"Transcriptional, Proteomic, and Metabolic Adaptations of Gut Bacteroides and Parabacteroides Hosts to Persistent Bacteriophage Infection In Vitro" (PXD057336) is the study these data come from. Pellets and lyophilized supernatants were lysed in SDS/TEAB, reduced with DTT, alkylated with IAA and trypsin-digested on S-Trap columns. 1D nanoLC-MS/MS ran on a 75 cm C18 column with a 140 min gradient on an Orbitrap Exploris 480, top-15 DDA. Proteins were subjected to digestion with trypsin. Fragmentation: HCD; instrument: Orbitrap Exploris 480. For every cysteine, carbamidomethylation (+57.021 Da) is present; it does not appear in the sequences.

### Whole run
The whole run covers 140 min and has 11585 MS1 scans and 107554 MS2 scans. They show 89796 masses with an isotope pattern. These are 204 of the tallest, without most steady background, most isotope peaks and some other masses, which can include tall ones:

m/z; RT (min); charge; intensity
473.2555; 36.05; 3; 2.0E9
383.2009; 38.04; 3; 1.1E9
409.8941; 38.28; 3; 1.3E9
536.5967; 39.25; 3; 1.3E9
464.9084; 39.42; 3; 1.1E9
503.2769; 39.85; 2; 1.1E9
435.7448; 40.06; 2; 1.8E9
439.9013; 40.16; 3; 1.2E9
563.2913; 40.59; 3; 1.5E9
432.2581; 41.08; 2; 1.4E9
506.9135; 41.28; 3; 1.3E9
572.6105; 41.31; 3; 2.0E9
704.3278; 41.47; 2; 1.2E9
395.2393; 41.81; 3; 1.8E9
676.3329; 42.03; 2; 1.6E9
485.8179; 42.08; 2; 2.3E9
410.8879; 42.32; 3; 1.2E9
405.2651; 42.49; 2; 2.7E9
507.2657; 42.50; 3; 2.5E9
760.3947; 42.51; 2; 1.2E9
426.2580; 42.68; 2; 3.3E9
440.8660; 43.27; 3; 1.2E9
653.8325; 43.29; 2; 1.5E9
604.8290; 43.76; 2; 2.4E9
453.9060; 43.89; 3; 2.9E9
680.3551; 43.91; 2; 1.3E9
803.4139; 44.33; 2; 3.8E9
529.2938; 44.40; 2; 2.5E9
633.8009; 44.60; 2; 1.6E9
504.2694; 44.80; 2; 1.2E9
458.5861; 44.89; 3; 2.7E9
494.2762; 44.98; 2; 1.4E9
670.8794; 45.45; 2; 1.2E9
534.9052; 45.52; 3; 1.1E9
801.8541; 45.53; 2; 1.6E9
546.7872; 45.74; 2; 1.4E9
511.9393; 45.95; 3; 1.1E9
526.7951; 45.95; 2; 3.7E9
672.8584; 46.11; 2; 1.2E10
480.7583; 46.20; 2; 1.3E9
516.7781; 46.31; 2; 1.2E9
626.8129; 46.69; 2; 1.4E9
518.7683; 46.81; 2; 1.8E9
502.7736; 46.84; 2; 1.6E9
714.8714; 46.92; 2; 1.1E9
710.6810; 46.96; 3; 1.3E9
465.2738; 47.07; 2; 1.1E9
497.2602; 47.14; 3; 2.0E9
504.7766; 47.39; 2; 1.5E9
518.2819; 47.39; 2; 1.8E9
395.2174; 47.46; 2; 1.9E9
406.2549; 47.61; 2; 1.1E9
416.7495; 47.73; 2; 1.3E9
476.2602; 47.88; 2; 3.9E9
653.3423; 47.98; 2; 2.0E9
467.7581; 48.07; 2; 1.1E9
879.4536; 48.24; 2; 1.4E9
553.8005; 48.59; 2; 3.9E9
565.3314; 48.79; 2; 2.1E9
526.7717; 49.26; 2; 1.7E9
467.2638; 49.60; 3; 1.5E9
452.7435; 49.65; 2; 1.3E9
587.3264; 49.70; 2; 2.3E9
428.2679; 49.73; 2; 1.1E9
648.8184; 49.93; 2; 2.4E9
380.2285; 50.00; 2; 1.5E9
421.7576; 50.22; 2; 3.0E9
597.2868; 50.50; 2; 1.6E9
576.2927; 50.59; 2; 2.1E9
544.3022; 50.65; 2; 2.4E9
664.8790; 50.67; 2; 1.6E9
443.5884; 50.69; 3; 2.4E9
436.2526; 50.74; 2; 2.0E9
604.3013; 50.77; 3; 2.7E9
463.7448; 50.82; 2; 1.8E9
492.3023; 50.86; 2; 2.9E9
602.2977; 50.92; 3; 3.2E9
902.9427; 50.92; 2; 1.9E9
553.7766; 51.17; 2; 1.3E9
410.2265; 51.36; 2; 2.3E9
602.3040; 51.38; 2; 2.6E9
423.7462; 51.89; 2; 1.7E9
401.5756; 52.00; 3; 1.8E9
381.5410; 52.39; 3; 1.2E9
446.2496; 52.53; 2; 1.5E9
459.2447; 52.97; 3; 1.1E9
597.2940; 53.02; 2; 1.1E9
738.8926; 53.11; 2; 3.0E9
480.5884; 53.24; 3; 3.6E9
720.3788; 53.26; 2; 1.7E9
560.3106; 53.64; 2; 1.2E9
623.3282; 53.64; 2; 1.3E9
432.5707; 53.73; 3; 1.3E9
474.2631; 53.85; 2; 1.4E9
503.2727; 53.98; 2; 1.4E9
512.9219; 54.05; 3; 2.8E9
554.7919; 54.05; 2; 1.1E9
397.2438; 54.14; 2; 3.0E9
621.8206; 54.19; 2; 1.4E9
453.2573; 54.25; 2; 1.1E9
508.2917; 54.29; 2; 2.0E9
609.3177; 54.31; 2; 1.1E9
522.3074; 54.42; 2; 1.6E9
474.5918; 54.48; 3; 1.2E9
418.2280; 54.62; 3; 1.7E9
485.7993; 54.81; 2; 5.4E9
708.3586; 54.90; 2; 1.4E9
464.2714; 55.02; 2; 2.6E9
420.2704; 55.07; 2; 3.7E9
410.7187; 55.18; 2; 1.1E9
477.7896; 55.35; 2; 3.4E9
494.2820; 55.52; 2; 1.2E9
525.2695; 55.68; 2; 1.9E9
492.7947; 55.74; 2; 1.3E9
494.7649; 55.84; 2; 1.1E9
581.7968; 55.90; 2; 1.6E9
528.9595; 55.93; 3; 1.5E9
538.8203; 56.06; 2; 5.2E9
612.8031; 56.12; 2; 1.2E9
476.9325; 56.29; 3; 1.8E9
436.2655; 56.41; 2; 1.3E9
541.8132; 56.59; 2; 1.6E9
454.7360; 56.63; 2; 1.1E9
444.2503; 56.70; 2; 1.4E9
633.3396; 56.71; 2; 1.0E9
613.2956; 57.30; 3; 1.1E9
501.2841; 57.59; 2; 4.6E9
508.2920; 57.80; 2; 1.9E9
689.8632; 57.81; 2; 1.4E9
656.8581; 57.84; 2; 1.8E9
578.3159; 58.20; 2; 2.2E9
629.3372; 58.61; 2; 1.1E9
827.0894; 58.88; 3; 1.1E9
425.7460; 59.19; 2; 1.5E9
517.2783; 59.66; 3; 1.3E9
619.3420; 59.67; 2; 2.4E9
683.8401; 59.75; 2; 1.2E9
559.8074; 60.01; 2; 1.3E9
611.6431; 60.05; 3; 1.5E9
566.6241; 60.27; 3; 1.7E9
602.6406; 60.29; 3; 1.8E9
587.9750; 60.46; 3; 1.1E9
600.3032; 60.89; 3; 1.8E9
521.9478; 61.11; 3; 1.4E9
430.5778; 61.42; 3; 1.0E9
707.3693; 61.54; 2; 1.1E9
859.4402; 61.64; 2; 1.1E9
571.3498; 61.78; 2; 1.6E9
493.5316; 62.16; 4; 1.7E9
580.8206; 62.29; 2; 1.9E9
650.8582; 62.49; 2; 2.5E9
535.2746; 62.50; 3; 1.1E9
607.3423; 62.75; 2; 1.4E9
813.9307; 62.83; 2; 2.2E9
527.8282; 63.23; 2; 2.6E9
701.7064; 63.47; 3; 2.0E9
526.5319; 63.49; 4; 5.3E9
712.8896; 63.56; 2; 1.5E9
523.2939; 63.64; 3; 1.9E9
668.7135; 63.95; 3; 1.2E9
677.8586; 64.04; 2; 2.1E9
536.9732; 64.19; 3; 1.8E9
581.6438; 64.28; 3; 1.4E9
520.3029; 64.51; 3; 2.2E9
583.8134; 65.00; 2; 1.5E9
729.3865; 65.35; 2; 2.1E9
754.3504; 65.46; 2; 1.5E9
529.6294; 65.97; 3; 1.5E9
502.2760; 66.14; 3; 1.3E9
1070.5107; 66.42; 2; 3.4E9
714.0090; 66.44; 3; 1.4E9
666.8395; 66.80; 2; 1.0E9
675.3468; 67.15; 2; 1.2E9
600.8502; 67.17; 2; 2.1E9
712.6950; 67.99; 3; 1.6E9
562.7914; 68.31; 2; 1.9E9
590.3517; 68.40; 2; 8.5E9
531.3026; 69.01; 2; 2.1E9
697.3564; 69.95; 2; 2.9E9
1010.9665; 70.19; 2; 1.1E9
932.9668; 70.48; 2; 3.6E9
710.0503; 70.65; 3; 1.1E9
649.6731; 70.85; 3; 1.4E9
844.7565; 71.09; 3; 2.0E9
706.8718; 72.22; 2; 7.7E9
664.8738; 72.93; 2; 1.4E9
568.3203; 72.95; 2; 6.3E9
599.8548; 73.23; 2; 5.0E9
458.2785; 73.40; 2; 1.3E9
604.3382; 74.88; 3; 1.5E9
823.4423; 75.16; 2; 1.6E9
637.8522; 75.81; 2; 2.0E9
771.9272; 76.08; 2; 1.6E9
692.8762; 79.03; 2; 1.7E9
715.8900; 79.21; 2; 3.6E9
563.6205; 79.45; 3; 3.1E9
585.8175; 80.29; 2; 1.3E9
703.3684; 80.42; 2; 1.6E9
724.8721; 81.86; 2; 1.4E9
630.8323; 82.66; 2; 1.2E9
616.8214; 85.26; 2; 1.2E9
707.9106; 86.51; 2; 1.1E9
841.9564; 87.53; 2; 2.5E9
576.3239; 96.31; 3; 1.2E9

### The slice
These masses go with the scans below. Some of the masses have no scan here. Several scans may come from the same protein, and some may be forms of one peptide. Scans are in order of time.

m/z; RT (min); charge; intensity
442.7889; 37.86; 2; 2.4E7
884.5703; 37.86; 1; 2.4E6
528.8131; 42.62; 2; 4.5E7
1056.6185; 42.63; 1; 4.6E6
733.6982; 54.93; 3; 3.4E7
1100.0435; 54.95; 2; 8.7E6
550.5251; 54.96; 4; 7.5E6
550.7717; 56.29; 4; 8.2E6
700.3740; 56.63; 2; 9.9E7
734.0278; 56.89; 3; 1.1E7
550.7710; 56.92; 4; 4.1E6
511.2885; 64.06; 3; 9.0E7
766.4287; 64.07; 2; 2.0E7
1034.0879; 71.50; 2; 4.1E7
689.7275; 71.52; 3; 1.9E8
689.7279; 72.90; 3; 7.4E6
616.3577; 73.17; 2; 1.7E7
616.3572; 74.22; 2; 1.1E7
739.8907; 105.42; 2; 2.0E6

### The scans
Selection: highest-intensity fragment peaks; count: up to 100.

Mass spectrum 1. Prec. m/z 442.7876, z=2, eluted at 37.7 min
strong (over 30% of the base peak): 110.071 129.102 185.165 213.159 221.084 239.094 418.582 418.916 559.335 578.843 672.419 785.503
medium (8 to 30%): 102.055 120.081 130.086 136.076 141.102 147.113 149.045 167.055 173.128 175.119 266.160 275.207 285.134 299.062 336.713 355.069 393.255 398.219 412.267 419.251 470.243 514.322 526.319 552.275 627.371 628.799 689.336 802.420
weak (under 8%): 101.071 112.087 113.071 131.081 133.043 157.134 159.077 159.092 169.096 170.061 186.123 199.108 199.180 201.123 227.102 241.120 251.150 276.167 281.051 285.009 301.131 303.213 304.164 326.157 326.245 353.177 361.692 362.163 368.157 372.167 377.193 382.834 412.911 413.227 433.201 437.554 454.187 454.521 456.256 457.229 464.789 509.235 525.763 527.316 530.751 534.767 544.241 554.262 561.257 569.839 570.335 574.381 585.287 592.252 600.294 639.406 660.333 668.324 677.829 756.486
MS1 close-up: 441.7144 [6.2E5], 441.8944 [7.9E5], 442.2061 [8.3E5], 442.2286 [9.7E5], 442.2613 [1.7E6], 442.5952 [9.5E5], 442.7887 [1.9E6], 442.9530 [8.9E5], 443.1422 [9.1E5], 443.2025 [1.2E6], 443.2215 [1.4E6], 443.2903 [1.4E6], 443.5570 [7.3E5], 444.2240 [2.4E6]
Peptide: VLIFHKK
Conf.: 95%
Could also be: none
Source protein: Large ribosomal subunit protein bL21 (rplU, A0A3E4IM91, Bacteroides intestinalis)
Fragment annotation: {"y5": 672.419, "a2": 185.165, "y1-H2O": 129.102, "imm H": 110.071, "b2": 213.159, "y4": 559.335, "y6": 785.503, "y1": 147.113, "y6^2+": 393.255, "y3": 412.267, "imm F": 120.081, "y1-NH3": 130.086, "internal IFH": 398.219, "y2": 275.207, "y5^2+": 336.713, "internal FHK": 413.227, "b3": 326.245}
Probably co-isolated: WRNPNVQEER (3+), giving y1 175.119, y2 304.164, y3 433.201, b3 457.229, y5 660.333, b5 668.324

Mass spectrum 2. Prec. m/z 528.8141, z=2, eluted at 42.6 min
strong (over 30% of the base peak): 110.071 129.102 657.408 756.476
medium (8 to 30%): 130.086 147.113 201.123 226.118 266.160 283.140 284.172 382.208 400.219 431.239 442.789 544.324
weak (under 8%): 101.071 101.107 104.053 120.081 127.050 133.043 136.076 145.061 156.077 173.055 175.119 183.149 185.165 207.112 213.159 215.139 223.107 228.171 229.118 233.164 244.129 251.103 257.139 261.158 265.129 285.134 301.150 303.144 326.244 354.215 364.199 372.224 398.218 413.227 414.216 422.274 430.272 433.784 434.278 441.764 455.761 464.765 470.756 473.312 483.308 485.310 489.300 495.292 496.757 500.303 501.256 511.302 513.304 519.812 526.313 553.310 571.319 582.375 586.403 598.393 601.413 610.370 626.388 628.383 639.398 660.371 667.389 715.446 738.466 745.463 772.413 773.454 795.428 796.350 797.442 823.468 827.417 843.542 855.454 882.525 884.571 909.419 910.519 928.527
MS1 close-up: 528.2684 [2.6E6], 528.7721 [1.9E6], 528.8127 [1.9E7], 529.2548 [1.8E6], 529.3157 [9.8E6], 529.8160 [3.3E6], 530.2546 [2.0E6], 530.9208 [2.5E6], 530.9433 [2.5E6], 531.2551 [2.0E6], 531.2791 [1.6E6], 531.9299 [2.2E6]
Peptide: GDKVLIFHK
Conf.: 99%
Could also be: none
Source protein: Large ribosomal subunit protein bL21 (rplU, A0A3E4IM91, Bacteroides intestinalis)
Fragment annotation: {"y1-H2O": 129.102, "y5": 657.408, "y6": 756.476, "imm H": 110.071, "b4": 400.219, "y1": 147.113, "y2": 284.172, "y3": 431.239, "b3-H2O": 283.140, "y4": 544.324, "y7^2+": 442.789, "b4-H2O": 382.208, "y1-NH3": 130.086, "y2-H2O": 266.160, "internal FH": 285.134, "b3": 301.150, "b7": 773.454, "b5": 513.304, "prec-H2O^2+": 519.812, "internal LIFH": 511.302, "b8": 910.519, "y3-NH3": 414.216, "b6": 626.388, "imm F": 120.081, "internal DK": 244.129, "a4": 372.224, "y7-NH3^2+": 434.278, "internal IFH": 398.218, "internal VL-CO": 185.165, "internal VLIF": 473.312, "y7": 884.571, "imm K": 101.107, "b2": 173.055, "y3-H2O": 413.227, "internal VL": 213.159, "y8^2+": 500.303, "internal FH-CO": 257.139, "y4-H2O": 526.313, "b8^2+": 455.761, "internal IF": 261.158, "a5": 485.310, "internal IF-CO": 233.164, "a2": 145.061, "a7": 745.463, "internal KV": 228.171, "internal VLI": 326.244, "a6": 598.393, "b5-H2O": 495.292}
Probably co-isolated: DLCGHGVGIK (2+), giving b2 229.118, y6 610.370, y7 667.389, y8 827.417, b9 909.419

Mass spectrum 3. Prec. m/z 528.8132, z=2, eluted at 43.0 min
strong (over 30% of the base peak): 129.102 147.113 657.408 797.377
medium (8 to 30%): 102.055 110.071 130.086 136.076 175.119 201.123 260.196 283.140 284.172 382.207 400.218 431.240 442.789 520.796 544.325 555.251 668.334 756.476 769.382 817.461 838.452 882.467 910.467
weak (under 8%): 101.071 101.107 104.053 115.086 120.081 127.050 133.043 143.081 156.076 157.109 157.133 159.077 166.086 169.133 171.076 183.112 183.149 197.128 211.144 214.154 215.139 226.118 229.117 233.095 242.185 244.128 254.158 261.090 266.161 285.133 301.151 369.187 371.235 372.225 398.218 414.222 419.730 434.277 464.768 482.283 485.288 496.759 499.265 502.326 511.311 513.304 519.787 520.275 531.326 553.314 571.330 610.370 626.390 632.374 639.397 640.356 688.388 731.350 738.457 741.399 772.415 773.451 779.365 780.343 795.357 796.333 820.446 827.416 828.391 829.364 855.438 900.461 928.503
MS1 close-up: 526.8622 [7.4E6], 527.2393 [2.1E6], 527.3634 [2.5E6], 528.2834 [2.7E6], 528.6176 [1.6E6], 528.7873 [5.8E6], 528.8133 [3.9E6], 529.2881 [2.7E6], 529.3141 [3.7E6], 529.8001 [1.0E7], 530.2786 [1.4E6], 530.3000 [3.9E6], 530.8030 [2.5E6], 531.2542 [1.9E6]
The same precursor as scan 2 and at about the same time. The peaks in common include that scan's b7, y1, y2, y3, y4, y5, y6 and y7^2+.
Peptide: GDKVLIFHK
Conf.: 99%
Could also be: none
Source protein: Large ribosomal subunit protein bL21 (rplU, A0A3E4IM91, Bacteroides intestinalis)
Fragment annotation: {"y1-H2O": 129.102, "y1": 147.113, "y5": 657.408, "imm H": 110.071, "y6": 756.476, "y1-NH3": 130.086, "b4": 400.218, "y2": 284.172, "y3": 431.240, "y7^2+": 442.789, "b3-H2O": 283.140, "y4": 544.325, "b4-H2O": 382.207, "imm F": 120.081, "y2-H2O": 266.161, "b7": 773.451, "b3": 301.151, "b5": 513.304, "b6": 626.390, "a4": 372.225, "imm K": 101.107, "internal IFH": 398.218, "y7-NH3^2+": 434.277}
Probably co-isolated: RPDADLELK (2+), giving y2 260.196, b3 369.187, y4 502.326, b5 555.251, b6 668.334, y6 688.388, b7 797.377, y8 900.461, b8 910.467

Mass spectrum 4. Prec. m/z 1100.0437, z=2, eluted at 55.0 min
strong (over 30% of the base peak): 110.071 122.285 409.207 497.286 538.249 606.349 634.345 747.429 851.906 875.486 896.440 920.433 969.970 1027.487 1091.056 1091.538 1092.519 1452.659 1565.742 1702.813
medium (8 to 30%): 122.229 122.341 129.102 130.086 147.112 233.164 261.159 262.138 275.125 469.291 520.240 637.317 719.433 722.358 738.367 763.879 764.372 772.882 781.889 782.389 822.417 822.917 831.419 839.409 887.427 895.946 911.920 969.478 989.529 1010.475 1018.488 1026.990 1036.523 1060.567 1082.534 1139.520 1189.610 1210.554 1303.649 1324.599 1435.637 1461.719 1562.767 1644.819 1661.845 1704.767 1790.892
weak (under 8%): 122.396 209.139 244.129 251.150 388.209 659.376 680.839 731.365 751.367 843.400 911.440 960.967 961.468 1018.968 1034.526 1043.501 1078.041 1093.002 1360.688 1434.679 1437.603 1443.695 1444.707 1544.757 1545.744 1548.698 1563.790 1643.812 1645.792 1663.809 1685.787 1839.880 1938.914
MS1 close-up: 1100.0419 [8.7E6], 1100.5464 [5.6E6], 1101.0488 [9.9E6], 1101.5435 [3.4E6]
Peptide: LFVHHIQNAENGTTVEFDK
Conf.: 99%
Could also be: none
Source protein: Large ribosomal subunit protein bL21 (rplU, A0A3E4IM91, Bacteroides intestinalis)
Fragment annotation: {"prec-NH3^2+": 1091.538, "b6": 747.429, "y4": 538.249, "b5": 634.345, "y16^2+": 920.433, "y3": 409.207, "b4": 497.286, "imm H": 110.071, "y8": 896.440, "y14": 1565.742, "y13": 1452.659, "y15": 1702.813, "a5": 606.349, "y17^2+": 969.970, "y15^2+": 851.906, "b7": 875.486, "b18^2+ iso1": 1027.487, "y12": 1324.599, "y2": 262.138, "b14-H2O^2+": 772.882, "b10": 1189.610, "y9": 1010.475, "y13-NH3": 1435.637, "y6": 738.367, "a4": 469.291, "y5": 637.317, "y1": 147.112, "b16^2+": 895.946, "b18^2+": 1026.990, "b9": 1060.567, "b2": 261.159, "b16": 1790.892, "b8": 989.529, "b15": 1661.845, "b11": 1303.649, "y10": 1139.520, "y11": 1210.554, "y4-H2O": 520.240, "y1-H2O": 129.102, "b15-H2O^2+ iso1": 822.917, "b15-H2O^2+": 822.417, "a6": 719.433, "b13": 1461.719, "internal HH": 275.125, "b14^2+ iso1": 782.389, "y16-NH3^2+": 911.920, "b17^2+": 969.478, "b16-NH3^2+": 887.427, "b15-NH3": 1644.819, "b13-H2O^2+": 722.358, "y7": 839.409, "b14^2+": 781.889, "a2": 233.164, "b14": 1562.767, "y1-NH3": 130.086, "b15^2+": 831.419, "y18^2+": 1043.501, "b17-NH3^2+ iso1": 961.468, "b15-H2O": 1643.812, "b14-NH3": 1545.744, "b13-NH3": 1444.707, "b14-H2O": 1544.757, "y15-NH3": 1685.787, "b13^2+": 731.365, "y17": 1938.914, "b12^2+": 680.839, "b17-NH3^2+": 960.967, "internal HI": 251.150, "y2-H2O": 244.129, "internal HHI": 388.209}

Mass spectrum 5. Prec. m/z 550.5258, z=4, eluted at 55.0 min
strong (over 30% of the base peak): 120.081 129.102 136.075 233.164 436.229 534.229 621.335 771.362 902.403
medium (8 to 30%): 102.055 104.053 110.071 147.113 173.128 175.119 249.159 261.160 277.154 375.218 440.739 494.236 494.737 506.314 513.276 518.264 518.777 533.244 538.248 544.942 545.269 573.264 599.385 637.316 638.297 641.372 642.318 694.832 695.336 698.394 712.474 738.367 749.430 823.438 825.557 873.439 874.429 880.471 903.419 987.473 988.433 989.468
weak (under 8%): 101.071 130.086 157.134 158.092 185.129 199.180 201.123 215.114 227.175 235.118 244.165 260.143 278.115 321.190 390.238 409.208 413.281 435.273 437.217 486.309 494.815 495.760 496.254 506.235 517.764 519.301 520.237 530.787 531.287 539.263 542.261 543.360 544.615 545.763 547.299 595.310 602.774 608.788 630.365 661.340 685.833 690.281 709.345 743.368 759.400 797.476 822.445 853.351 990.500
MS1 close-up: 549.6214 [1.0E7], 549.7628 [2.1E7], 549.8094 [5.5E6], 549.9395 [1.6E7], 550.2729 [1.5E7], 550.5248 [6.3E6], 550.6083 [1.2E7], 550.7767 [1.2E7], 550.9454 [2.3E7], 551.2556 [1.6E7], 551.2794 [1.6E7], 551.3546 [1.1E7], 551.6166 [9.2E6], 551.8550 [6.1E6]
Same neutral mass as scan 4, at another charge and at about the same time. Shared peaks include scan 4's b2, y1, y3, y4, y5 and y6.
Peptide: LFVHHIQNAENGTTVEFDK
Conf.: 90%
Could also be: none
Source protein: Large ribosomal subunit protein bL21 (rplU, A0A3E4IM91, Bacteroides intestinalis)
Fragment annotation: {"y1-H2O": 129.102, "imm F": 120.081, "a2": 233.164, "imm E": 102.055, "b2": 261.160, "y1": 147.113, "y4": 538.248, "imm H": 110.071, "y6": 738.367, "y5": 637.316, "b9^2+ iso1": 531.287, "b9^2+": 530.787, "y3": 409.208, "y1-NH3": 130.086, "b10^2+": 595.310, "imm Q": 101.071, "y4-H2O": 520.237}
Probably co-isolated: RINEEEMKDAFLR (3+), giving y1 175.119, y3 435.273, b4 513.276, y5 621.335, b5 642.318, y6 749.430, b6 771.362, y7 880.471, b7 902.403

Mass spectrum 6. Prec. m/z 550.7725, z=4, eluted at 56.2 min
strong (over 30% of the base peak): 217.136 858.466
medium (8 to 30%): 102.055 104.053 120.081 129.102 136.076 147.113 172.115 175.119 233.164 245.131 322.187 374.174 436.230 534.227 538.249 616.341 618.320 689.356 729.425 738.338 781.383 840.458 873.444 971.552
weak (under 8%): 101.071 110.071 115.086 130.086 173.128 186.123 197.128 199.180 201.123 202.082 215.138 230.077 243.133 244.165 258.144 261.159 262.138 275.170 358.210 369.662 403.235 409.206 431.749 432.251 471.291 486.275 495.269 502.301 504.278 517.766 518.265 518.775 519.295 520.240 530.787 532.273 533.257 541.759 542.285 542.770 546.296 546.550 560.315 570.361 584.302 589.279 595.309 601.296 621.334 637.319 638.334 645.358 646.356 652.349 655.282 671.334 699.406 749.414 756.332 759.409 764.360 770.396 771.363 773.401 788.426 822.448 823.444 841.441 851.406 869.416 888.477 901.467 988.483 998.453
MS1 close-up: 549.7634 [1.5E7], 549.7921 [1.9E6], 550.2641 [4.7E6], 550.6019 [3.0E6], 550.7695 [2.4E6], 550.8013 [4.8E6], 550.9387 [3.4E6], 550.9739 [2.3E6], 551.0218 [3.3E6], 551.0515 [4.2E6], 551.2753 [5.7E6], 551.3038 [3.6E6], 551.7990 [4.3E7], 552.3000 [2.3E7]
Compared with scan 5, this peptide measures about 0.99 Da heavier. The peaks in common include that scan's b2, b9^2+, b10^2+, y1, y3, y4 and y5.
Peptide: LFVHHIQNAEN[Deamidated]GTTVEFDK
Conf.: 85%
Could also be: anything else [15%]
Source protein: Large ribosomal subunit protein bL21 (rplU, A0A3E4IM91, Bacteroides intestinalis)
Fragment annotation: {"b7-NH3": 858.466, "b6-H2O": 729.425, "y1-H2O": 129.102, "b5-H2O": 616.341, "y1": 147.113, "imm F": 120.081, "imm E": 102.055, "y4": 538.249, "a2": 233.164, "y5": 637.319, "y1-NH3": 130.086, "imm Q": 101.071, "y3": 409.206, "b9^2+": 530.787, "b8^2+": 495.269, "imm H": 110.071, "b10^2+": 595.309, "y4-H2O": 520.240, "b2": 261.159, "y2": 262.138}

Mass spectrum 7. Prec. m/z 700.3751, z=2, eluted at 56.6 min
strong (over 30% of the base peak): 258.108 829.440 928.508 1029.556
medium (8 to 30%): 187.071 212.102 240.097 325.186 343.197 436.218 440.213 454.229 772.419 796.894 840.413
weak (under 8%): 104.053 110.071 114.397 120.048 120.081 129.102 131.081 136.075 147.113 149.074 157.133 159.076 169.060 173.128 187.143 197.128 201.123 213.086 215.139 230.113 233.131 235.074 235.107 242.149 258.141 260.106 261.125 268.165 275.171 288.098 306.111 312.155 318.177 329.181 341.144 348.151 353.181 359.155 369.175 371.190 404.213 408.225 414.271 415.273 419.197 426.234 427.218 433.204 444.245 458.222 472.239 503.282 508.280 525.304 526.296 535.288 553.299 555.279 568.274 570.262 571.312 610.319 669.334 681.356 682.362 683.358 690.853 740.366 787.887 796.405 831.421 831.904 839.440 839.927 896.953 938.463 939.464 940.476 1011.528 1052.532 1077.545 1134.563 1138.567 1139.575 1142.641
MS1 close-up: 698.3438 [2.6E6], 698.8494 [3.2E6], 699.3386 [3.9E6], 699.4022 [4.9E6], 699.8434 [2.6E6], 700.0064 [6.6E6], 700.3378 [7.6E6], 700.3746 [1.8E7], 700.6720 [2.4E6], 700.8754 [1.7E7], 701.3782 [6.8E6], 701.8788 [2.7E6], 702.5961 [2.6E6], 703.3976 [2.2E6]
Peptide: EGAITVGAPTVEGAK
Conf.: 99%
Could also be: none
Source protein: Large ribosomal subunit protein bL21 (rplU, A0A3E4IM91, Bacteroides intestinalis)
Fragment annotation: {"y9": 829.440, "y11": 1029.556, "b3": 258.108, "y10": 928.508, "b5-H2O": 454.229, "internal VGAP": 325.186, "a4": 343.197, "y8": 772.419, "b2": 187.071, "b3-H2O": 240.097, "y1-H2O": 129.102, "b6-H2O": 553.299, "y12": 1142.641, "b4": 371.190, "y4": 404.213, "b5": 472.239, "y3": 275.171, "internal IT": 215.139, "y1": 147.113, "y2-NH3": 201.123, "b4-H2O": 353.181, "internal PTVE": 427.218, "internal IT-H2O": 197.128, "y5": 503.282, "internal PTVEGA": 555.279, "a2": 159.076, "internal TVGA": 329.181, "internal IT-CO": 187.143, "a3": 230.113, "internal GAI": 242.149, "b8-H2O": 681.356, "b2-H2O": 169.060, "b7-H2O": 610.319, "a5": 444.245, "b6": 571.312, "y3-NH3": 258.141}

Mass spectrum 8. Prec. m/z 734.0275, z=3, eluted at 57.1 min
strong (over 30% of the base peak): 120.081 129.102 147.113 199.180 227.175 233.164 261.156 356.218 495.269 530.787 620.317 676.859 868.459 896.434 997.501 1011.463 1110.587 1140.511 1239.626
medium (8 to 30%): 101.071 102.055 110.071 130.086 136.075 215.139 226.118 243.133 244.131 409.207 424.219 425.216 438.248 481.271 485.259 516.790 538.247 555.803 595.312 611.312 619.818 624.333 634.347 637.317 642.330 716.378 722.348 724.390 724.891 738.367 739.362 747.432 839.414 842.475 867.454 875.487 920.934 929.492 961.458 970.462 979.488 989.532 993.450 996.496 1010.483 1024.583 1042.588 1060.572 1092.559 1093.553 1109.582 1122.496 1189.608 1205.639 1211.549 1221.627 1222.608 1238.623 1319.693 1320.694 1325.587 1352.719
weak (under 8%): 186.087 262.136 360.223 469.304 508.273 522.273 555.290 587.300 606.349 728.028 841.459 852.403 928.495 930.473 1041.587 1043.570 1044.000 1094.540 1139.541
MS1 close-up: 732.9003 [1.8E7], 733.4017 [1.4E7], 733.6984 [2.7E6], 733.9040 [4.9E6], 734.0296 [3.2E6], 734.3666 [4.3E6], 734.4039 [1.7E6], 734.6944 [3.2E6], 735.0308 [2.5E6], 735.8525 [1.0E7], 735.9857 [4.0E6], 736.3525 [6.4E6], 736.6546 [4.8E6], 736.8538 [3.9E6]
The same neutral mass as scan 6, at another charge. Shared peaks include scan 6's b8^2+, b9^2+, b10^2+, y1, y2, y3, y4 and y5.
Peptide: LFVHHIQNAEN[Deamidated]GTTVEFDK
Conf.: 99%
Could also be: none
Source protein: Large ribosomal subunit protein bL21 (rplU, A0A3E4IM91, Bacteroides intestinalis)
Fragment annotation: {"y1-H2O": 129.102, "b8^2+": 495.269, "b2": 261.156, "y9": 1011.463, "y1": 147.113, "a2": 233.164, "b9^2+": 530.787, "imm F": 120.081, "y8": 896.434, "y10": 1140.511, "b7^2+": 438.248, "b6": 747.432, "y4": 538.247, "b5": 634.347, "y6": 738.367, "y3": 409.207, "y2-H2O": 244.131, "y1-NH3": 130.086, "b10^2+": 595.312, "y17^2+": 970.462, "y5": 637.317, "b7": 875.487, "imm H": 110.071, "y7": 839.414, "imm E": 102.055, "y10-H2O": 1122.496, "imm Q": 101.071, "b8": 989.532, "b9": 1060.572, "y11": 1211.549, "y16^2+": 920.934, "b17-NH3^2+": 961.458, "b10": 1189.608, "y12": 1325.587, "y9-H2O": 993.450, "b9-NH3^2+": 522.273, "y15^2+": 852.403, "y2": 262.136, "y18^2+": 1044.000, "a5": 606.349, "prec-H2O^3+": 728.028, "b3": 360.223}

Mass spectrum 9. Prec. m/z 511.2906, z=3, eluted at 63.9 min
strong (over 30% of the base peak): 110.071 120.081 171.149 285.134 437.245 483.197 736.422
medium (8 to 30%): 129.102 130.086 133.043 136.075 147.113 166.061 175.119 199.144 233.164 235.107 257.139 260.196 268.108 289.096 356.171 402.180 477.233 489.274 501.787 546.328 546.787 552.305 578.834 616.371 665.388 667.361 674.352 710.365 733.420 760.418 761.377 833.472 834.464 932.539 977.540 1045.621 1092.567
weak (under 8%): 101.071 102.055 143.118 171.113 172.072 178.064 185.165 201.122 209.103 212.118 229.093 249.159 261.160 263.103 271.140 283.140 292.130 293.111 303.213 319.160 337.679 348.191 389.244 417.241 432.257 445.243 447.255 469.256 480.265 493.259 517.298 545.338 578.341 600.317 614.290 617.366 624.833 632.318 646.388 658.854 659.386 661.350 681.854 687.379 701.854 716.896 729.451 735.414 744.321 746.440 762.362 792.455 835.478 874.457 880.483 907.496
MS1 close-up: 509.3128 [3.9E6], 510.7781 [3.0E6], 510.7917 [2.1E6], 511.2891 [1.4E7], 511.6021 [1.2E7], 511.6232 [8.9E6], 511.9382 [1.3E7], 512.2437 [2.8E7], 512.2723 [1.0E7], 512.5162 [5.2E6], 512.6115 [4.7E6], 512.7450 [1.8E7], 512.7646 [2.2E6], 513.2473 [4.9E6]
Peptide: VVCQIVSSLVKGDK
Conf.: 99%
Could also be: none
Source protein: Large ribosomal subunit protein bL21 (rplU, A0A3E4IM91, Bacteroides intestinalis)
Fragment annotation: {"a2": 171.149, "y1-H2O": 129.102, "y1": 147.113, "y12^2+": 667.361, "y8": 833.472, "y9": 932.539, "y1-NH3": 130.086, "b2": 199.144, "y10": 1045.621, "imm C(cam)": 133.043, "y11-NH3^2+": 578.834, "y5": 546.328, "y7": 746.440, "y3": 319.160, "y13^2+": 716.896, "y12^3+": 445.243, "y11-H2O^2+": 578.341, "y4": 447.255, "y12-NH3^2+": 658.854, "b5": 600.317, "imm Q": 101.071, "y8^2+": 417.241}

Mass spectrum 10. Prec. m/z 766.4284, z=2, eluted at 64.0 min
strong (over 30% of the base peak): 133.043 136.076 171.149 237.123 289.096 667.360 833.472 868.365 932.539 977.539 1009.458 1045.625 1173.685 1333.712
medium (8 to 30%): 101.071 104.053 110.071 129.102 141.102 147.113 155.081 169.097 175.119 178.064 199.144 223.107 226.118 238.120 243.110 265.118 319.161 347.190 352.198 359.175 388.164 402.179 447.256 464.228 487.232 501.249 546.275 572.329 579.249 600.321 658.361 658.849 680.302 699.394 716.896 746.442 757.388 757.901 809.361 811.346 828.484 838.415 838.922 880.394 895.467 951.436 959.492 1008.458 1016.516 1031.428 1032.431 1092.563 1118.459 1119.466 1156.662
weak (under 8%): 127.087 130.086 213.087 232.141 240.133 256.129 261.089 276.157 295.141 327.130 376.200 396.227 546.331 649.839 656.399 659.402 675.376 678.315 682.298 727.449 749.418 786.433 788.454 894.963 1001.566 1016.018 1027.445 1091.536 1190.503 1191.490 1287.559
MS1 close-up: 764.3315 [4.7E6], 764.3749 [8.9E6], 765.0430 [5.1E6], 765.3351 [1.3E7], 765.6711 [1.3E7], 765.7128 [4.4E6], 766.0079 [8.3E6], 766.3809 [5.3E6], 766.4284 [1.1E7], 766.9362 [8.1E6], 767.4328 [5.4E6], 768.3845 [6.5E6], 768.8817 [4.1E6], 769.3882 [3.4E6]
Same neutral mass as scan 9, in a different charge state and at about the same time. The peaks in common include that scan's y4, y5, y7, y8, y9, y10, y12^2+ and y13^2+.
Peptide: VVCQIVSSLVKGDK
Conf.: 99%
Could also be: none
Source protein: Large ribosomal subunit protein bL21 (rplU, A0A3E4IM91, Bacteroides intestinalis)
Fragment annotation: {"y9": 932.539, "y12^2+": 667.360, "y8": 833.472, "y10": 1045.625, "a2": 171.149, "y11": 1173.685, "y12": 1333.712, "imm C(cam)": 133.043, "b4": 487.232, "b3": 359.175, "b2": 199.144, "b5": 600.321, "y3": 319.161, "y1-H2O": 129.102, "internal CQI": 402.179, "y4": 447.256, "y1": 147.113, "y13^2+": 716.896, "y7": 746.442, "internal VCQI": 501.249, "y12-NH3^2+": 658.849, "y12-H2O^2+": 658.361, "b6": 699.394, "y11-NH3": 1156.662, "internal VCQ": 388.164, "imm Q": 101.071, "y5": 546.331, "y1-NH3": 130.086, "y6": 659.402}
Probably co-isolated: TLHPDNMAAGPASYGMTDTMGR (3+), giving y1 175.119, y2 232.141, b3 352.198, y4 464.228, y6 680.302, b7 809.361, y7 811.346, y8 868.365, b8 880.394, b9 951.436, b10 1008.458, y9 1031.428, y10 1118.459

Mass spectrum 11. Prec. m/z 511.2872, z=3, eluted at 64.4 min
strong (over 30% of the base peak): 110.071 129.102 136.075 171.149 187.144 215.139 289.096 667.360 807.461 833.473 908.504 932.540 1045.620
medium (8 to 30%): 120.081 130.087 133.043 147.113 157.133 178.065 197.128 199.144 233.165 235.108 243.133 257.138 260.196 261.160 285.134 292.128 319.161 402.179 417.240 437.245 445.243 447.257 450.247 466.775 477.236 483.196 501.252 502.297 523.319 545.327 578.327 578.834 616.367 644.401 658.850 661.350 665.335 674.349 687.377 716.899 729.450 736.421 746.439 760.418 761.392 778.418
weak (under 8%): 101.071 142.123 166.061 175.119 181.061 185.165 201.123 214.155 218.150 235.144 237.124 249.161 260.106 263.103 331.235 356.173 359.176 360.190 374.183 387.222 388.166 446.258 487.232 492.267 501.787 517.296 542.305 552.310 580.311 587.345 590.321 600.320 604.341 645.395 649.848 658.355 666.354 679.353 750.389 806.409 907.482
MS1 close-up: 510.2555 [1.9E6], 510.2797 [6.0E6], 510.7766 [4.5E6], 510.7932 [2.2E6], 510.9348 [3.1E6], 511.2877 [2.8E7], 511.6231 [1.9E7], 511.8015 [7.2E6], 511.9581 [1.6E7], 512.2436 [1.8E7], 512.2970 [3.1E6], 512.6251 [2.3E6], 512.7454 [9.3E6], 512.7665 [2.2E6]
Same neutral mass as scan 10, at another charge and at about the same time. Shared peaks include that scan's y3, y4, y7, y8, y9, y10, y12^2+ and y13^2+.
Peptide: VVCQIVSSLVKGDK
Conf.: 99%
Could also be: none
Source protein: Large ribosomal subunit protein bL21 (rplU, A0A3E4IM91, Bacteroides intestinalis)
Fragment annotation: {"a2": 171.149, "y8": 833.473, "y12^2+": 667.360, "y9": 932.540, "y10": 1045.620, "y1-H2O": 129.102, "b2": 199.144, "imm C(cam)": 133.043, "y1": 147.113, "internal CQI": 402.179, "y12^3+": 445.243, "y11-NH3^2+": 578.834, "y3": 319.161, "y4": 447.257, "y7": 746.439, "y13^2+": 716.899, "y9^2+": 466.775, "y1-NH3": 130.087, "y10^2+": 523.319, "y8^2+": 417.240, "y12-NH3^2+": 658.850, "internal VCQI": 501.252, "b5": 600.320, "y11^2+": 587.345, "imm Q": 101.071, "b4": 487.232, "internal VCQ": 388.166, "y12-H2O^2+": 658.355, "internal IVSS": 387.222, "b3": 359.176}
Probably co-isolated: ITYVVDIAK (2+), giving b2 215.139, y2 218.150, y3 331.235, y4 446.258, y5 545.327, y6 644.401, y7 807.461, y8 908.504

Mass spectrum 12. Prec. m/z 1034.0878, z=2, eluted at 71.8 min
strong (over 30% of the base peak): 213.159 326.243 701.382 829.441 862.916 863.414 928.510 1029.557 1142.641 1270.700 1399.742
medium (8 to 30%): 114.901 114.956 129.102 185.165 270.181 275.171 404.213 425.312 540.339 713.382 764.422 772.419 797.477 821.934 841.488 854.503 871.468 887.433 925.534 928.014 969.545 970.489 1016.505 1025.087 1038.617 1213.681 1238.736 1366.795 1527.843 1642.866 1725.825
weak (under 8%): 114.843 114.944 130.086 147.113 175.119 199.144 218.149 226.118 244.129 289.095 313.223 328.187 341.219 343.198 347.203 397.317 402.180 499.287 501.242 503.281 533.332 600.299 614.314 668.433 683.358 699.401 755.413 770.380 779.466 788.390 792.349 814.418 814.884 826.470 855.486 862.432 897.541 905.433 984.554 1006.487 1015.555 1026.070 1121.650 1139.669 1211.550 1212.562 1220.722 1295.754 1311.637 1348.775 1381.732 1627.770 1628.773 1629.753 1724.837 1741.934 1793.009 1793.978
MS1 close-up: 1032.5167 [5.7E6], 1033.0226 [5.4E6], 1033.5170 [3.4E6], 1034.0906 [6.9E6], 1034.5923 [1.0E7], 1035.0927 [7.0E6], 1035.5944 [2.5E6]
Compared with scan 7, this peptide measures about 667.43 Da heavier. Shared peaks include that scan's y3, y4, y5, y8, y9, y10, y11 and y12. Shifted by that mass: scan 7's b2 to 854.503 (b8 here), b3 to 925.534 (b9 here), b4 to 1038.617 (b10 here), b5 to 1139.669 (b11 here), b6 to 1238.736 (b12 here).
Peptide: VLLVDKEGAITVGAPTVEGAK
Conf.: 99%
Could also be: none
Source protein: Large ribosomal subunit protein bL21 (rplU, A0A3E4IM91, Bacteroides intestinalis)
Fragment annotation: {"y9": 829.441, "y11": 1029.557, "y14": 1270.700, "y7": 701.382, "b3": 326.243, "y15": 1399.742, "y10": 928.510, "b2": 213.159, "y12": 1142.641, "b7": 797.477, "b10": 1038.617, "y16^2+": 764.422, "b9": 925.534, "y17": 1642.866, "y19^2+": 928.014, "prec-H2O^2+": 1025.087, "y3": 275.171, "b12": 1238.736, "b14": 1366.795, "a2": 185.165, "y18^2+": 871.468, "y4": 404.213, "y1-H2O": 129.102, "y13": 1213.681, "b4": 425.312, "y8": 772.419, "y16": 1527.843, "y17^2+": 821.934, "b5": 540.339, "b8": 854.503, "b11": 1139.669, "y1": 147.113, "b6": 668.433, "b7-H2O": 779.466, "a4": 397.317, "internal LVD": 328.187, "b12-H2O": 1220.722, "internal DK": 244.129, "y5": 503.281, "y18": 1741.934, "y20^2+": 984.554, "b18": 1793.009, "internal VDK": 343.198, "y1-NH3": 130.086, "y2": 218.149, "a9": 897.541, "b13": 1295.754, "b14-H2O": 1348.775, "internal GAP": 226.118, "y15-H2O": 1381.732, "b11-H2O": 1121.650, "y16-H2O^2+": 755.413}

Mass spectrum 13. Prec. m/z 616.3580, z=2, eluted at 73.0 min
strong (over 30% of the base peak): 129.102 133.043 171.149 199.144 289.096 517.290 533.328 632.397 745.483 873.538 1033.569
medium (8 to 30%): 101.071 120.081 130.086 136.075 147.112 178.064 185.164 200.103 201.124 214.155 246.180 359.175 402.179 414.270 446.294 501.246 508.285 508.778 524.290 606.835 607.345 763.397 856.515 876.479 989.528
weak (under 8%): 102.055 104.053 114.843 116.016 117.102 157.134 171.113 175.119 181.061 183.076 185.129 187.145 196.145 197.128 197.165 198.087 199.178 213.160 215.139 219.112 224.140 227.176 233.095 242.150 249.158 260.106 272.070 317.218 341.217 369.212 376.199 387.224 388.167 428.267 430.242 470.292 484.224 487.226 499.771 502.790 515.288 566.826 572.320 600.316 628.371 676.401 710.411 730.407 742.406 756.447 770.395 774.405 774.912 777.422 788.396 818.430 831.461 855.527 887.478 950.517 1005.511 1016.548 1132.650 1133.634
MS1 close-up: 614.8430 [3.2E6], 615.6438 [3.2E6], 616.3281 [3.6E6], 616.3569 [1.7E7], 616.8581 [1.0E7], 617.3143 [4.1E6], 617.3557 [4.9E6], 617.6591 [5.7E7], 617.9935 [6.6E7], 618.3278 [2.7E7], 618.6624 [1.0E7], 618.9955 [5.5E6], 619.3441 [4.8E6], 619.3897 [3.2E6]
Compared with scan 11, the neutral mass is about 300.14 Da lighter. Shared peaks include scan 11's b2, b3, b5 and y1. Shifted by that mass, divided by the ion's charge: scan 11's y7 to 446.294 (y4 here), y8 to 533.328 (y5 here), y9 to 632.397 (y6 here), y10 to 745.483 (y7 here), y12^2+ to 517.290 (y9^2+ here).
Peptide: VVCQIVSSLVK
Conf.: 99%
Could also be: none
Source protein: Large ribosomal subunit protein bL21 (rplU, A0A3E4IM91, Bacteroides intestinalis)
Fragment annotation: {"a2": 171.149, "y9": 1033.569, "y6": 632.397, "y7": 745.483, "imm C(cam)": 133.043, "y8": 873.538, "y1-H2O": 129.102, "internal CQ": 289.096, "b2": 199.144, "y9^2+": 517.290, "y5": 533.328, "y1": 147.112, "y9-NH3^2+": 508.778, "internal CQI": 402.179, "b3": 359.175, "y8-NH3": 856.515, "y9-H2O^2+": 508.285, "y1-NH3": 130.086, "y2": 246.180, "y4": 446.294, "internal VCQI": 501.246, "internal QI-CO": 214.155, "internal SL": 201.124, "imm Q": 101.071, "internal IV-CO": 185.164, "internal VC": 260.106, "internal IVSS": 387.224, "b5": 600.316, "internal VCQ": 388.167, "y9-NH3": 1016.548, "internal QI": 242.150, "y8-H2O^2+": 428.267, "internal QIV": 341.217, "internal IV": 213.160, "a5": 572.320, "y8-H2O": 855.527, "y10^2+": 566.826}

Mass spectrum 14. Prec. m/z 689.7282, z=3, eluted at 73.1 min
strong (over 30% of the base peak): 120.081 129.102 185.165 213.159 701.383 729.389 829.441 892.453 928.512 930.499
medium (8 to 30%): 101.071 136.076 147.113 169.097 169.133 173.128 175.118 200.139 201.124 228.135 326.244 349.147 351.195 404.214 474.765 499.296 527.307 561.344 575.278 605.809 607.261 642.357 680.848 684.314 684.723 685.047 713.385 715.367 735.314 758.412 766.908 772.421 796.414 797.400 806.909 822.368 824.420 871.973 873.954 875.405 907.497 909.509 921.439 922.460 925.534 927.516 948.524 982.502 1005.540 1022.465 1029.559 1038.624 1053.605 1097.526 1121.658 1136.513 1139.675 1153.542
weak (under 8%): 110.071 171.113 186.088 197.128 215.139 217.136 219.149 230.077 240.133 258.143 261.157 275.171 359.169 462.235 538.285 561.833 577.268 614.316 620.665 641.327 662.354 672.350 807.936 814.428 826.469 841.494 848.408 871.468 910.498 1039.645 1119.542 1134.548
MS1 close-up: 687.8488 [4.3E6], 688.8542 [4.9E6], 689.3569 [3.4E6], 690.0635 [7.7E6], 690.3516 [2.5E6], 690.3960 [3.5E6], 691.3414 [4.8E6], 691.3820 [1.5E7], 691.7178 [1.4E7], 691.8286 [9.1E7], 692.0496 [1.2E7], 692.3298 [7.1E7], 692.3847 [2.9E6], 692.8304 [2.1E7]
Same neutral mass as scan 12, at another charge. Shared peaks include scan 12's y3, y4, y7, y8, y9, y10, y11 and y18^2+.
Peptide: VLLVDKEGAITVGAPTVEGAK
Conf.: 99%
Could also be: none
Source protein: Large ribosomal subunit protein bL21 (rplU, A0A3E4IM91, Bacteroides intestinalis)
Fragment annotation: {"y9": 829.441, "a2": 185.165, "b2": 213.159, "y7": 701.383, "y10": 928.512, "y1-H2O": 129.102, "b3": 326.244, "y7^2+": 351.195, "y11": 1029.559, "b9": 925.534, "y1": 147.113, "y8": 772.421, "y2-H2O": 200.139, "b11-H2O": 1121.658, "y2-NH3": 201.124, "internal VGA": 228.135, "y18^2+ iso1": 871.973, "b10": 1038.624, "b11": 1139.675, "y4": 404.214, "y10-H2O": 910.498, "y18^2+": 871.468, "y3-NH3": 258.143, "y3": 275.171}

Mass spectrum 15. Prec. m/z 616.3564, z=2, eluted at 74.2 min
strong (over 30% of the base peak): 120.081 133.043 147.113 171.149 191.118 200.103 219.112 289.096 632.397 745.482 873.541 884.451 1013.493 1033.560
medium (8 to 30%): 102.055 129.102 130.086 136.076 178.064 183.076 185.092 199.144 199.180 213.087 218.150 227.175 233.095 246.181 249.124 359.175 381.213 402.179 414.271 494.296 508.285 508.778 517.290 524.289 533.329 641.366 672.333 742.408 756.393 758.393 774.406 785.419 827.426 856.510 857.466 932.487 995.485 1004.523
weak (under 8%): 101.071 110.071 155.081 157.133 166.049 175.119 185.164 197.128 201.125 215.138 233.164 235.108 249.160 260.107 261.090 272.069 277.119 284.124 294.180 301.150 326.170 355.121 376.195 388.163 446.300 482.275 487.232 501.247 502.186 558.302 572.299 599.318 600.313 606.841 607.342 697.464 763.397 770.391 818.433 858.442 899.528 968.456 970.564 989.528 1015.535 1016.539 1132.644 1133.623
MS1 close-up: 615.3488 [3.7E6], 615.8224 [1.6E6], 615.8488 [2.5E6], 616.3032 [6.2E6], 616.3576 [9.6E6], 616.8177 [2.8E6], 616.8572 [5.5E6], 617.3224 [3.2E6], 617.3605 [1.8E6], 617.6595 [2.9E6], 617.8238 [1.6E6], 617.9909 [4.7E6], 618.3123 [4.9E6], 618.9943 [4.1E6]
The same precursor as scan 13. Recurring here: that scan's y2, y4, y5, y6, y7, y8, y9 and y9^2+.
Peptide: VVCQIVSSLVK
Conf.: 99%
Could also be: none
Source protein: Large ribosomal subunit protein bL21 (rplU, A0A3E4IM91, Bacteroides intestinalis)
Fragment annotation: {"y9": 1033.560, "a2": 171.149, "y7": 745.482, "y6": 632.397, "y1": 147.113, "y8": 873.541, "imm C(cam)": 133.043, "y1-H2O": 129.102, "b2": 199.144, "y9^2+": 517.290, "y5": 533.329, "y1-NH3": 130.086, "y9-NH3^2+": 508.778, "b3": 359.175, "y8-NH3": 856.510, "internal CQI": 402.179, "y2": 246.181, "y9-H2O^2+": 508.285, "imm Q": 101.071, "internal VCQI": 501.247, "y9-NH3": 1016.539, "y4": 446.300, "b4": 487.232, "y10": 1132.644, "b5": 600.313, "internal VCQ": 388.163}
Probably co-isolated: AFEGADFIYAK (2+), giving y2 218.150, b2 219.112, y3 381.213, y4 494.296, y5 641.366, y6 756.393, y7 827.426, y8 884.451, y9 1013.493

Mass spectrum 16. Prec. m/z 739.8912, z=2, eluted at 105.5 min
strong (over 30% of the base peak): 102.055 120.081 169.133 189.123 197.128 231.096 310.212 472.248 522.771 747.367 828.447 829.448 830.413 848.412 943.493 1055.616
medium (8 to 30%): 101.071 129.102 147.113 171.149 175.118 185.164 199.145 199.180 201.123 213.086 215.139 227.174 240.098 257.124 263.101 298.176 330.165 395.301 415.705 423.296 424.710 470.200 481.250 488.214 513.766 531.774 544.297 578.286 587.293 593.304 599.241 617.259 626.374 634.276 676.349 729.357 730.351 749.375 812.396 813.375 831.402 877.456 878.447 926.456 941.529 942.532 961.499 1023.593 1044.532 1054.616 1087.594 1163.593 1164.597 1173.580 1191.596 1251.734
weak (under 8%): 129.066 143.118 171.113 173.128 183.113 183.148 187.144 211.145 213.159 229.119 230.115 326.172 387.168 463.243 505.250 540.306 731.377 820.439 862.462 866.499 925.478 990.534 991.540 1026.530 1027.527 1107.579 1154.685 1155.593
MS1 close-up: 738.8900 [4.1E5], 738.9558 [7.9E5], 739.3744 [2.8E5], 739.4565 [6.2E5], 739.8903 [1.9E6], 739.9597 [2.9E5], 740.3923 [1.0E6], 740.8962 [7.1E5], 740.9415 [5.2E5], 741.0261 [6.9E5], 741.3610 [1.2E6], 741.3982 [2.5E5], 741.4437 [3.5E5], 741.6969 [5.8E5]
Peptide: QQFTELTITEVVA
Conf.: 99%
Could also be: none
Source protein: Large ribosomal subunit protein bL21 (rplU, A0A3E4IM91, Bacteroides intestinalis)
Fragment annotation: {"b7-H2O": 830.413, "b7": 848.412, "imm F": 120.081, "y2": 189.123, "imm E": 102.055, "b8-H2O": 943.493, "b6": 747.367, "b9-H2O": 1044.532, "b10-H2O": 1173.580, "internal TEV": 330.165, "b8": 961.499, "b2-NH3": 240.098, "b4-NH3": 488.214, "b2": 257.124, "b5-NH3": 617.259, "a1": 101.071, "b10": 1191.596, "b5": 634.276, "b6-H2O": 729.357, "a10": 1163.593, "b3-NH3": 387.168, "y2-H2O": 171.113, "prec-NH3^2+": 731.377}
Probably co-isolated: LIPVLIPDNEILK (2+), giving y1 147.113, b2 227.174, b4 423.296, y7 828.447, y8 941.529, y9 1054.616

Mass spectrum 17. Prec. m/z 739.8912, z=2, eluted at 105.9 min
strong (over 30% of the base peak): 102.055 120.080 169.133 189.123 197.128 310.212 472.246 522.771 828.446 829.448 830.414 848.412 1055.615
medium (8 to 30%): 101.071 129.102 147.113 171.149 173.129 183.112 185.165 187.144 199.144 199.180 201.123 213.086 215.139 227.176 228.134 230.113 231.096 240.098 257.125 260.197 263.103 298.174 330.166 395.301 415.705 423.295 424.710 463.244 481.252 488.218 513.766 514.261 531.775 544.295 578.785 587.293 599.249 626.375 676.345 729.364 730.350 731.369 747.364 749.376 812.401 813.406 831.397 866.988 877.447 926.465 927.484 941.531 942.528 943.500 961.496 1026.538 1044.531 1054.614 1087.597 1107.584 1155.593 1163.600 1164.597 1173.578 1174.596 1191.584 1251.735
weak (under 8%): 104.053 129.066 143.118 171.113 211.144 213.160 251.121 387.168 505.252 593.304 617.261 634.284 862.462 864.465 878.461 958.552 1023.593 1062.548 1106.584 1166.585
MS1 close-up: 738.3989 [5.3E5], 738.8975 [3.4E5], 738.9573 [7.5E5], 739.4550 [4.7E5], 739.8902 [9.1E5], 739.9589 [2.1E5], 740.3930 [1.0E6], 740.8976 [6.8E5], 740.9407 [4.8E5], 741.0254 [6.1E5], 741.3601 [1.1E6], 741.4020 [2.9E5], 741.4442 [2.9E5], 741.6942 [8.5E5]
The same precursor as scan 16 and at about the same time. The peaks in common include scan 16's b2, b5, b6, b7, b8, b10 and y2.
Peptide: QQFTELTITEVVA
Conf.: 99%
Could also be: none
Source protein: Large ribosomal subunit protein bL21 (rplU, A0A3E4IM91, Bacteroides intestinalis)
Fragment annotation: {"b7": 848.412, "y2": 189.123, "imm F": 120.080, "imm E": 102.055, "b9-H2O": 1044.531, "b6": 747.364, "b10-H2O": 1173.578, "internal TEV": 330.166, "b8": 961.496, "b2-NH3": 240.098, "b10": 1191.584, "a1": 101.071, "b2": 257.125, "prec-NH3^2+": 731.369, "y2-H2O": 171.113, "b5": 634.284, "b3-NH3": 387.168, "b9": 1062.548}
Probably co-isolated: LIPVLIPDNEILK (2+), giving y1 147.113, b2 227.176, y2 260.197, b4 423.295, y7 828.446, y8 941.531, y9 1054.614

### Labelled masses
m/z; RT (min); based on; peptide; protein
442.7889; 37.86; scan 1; VLIFHKK; rplU
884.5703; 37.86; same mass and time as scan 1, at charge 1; VLIFHKK; rplU
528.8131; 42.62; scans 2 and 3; GDKVLIFHK; rplU
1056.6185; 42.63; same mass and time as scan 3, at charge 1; GDKVLIFHK; rplU
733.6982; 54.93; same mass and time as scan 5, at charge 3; LFVHHIQNAENGTTVEFDK; rplU
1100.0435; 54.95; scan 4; LFVHHIQNAENGTTVEFDK; rplU
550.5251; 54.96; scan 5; LFVHHIQNAENGTTVEFDK; rplU
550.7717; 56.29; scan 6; LFVHHIQNAEN[Deamidated]GTTVEFDK; rplU
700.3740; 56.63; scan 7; EGAITVGAPTVEGAK; rplU
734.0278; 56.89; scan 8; LFVHHIQNAEN[Deamidated]GTTVEFDK; rplU
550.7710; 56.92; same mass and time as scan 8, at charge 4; LFVHHIQNAEN[Deamidated]GTTVEFDK; rplU
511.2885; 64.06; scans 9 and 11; VVCQIVSSLVKGDK; rplU
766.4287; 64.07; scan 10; VVCQIVSSLVKGDK; rplU
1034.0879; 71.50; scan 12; VLLVDKEGAITVGAPTVEGAK; rplU
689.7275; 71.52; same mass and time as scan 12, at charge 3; VLLVDKEGAITVGAPTVEGAK; rplU
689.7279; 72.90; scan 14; VLLVDKEGAITVGAPTVEGAK; rplU
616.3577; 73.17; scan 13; VVCQIVSSLVK; rplU
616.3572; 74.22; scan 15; VVCQIVSSLVK; rplU
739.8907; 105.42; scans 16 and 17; QQFTELTITEVVA; rplU

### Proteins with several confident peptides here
- Scans 1, 2, 3, 4, 5, 6, 7, 8, 9, 10, 11, 12, 13, 14, 15, 16 and 17: 8 peptides of Large ribosomal subunit protein bL21 (rplU, A0A3E4IM91, Bacteroides intestinalis). These scans cover residues 20-80 and 93-105 of its 105 residues.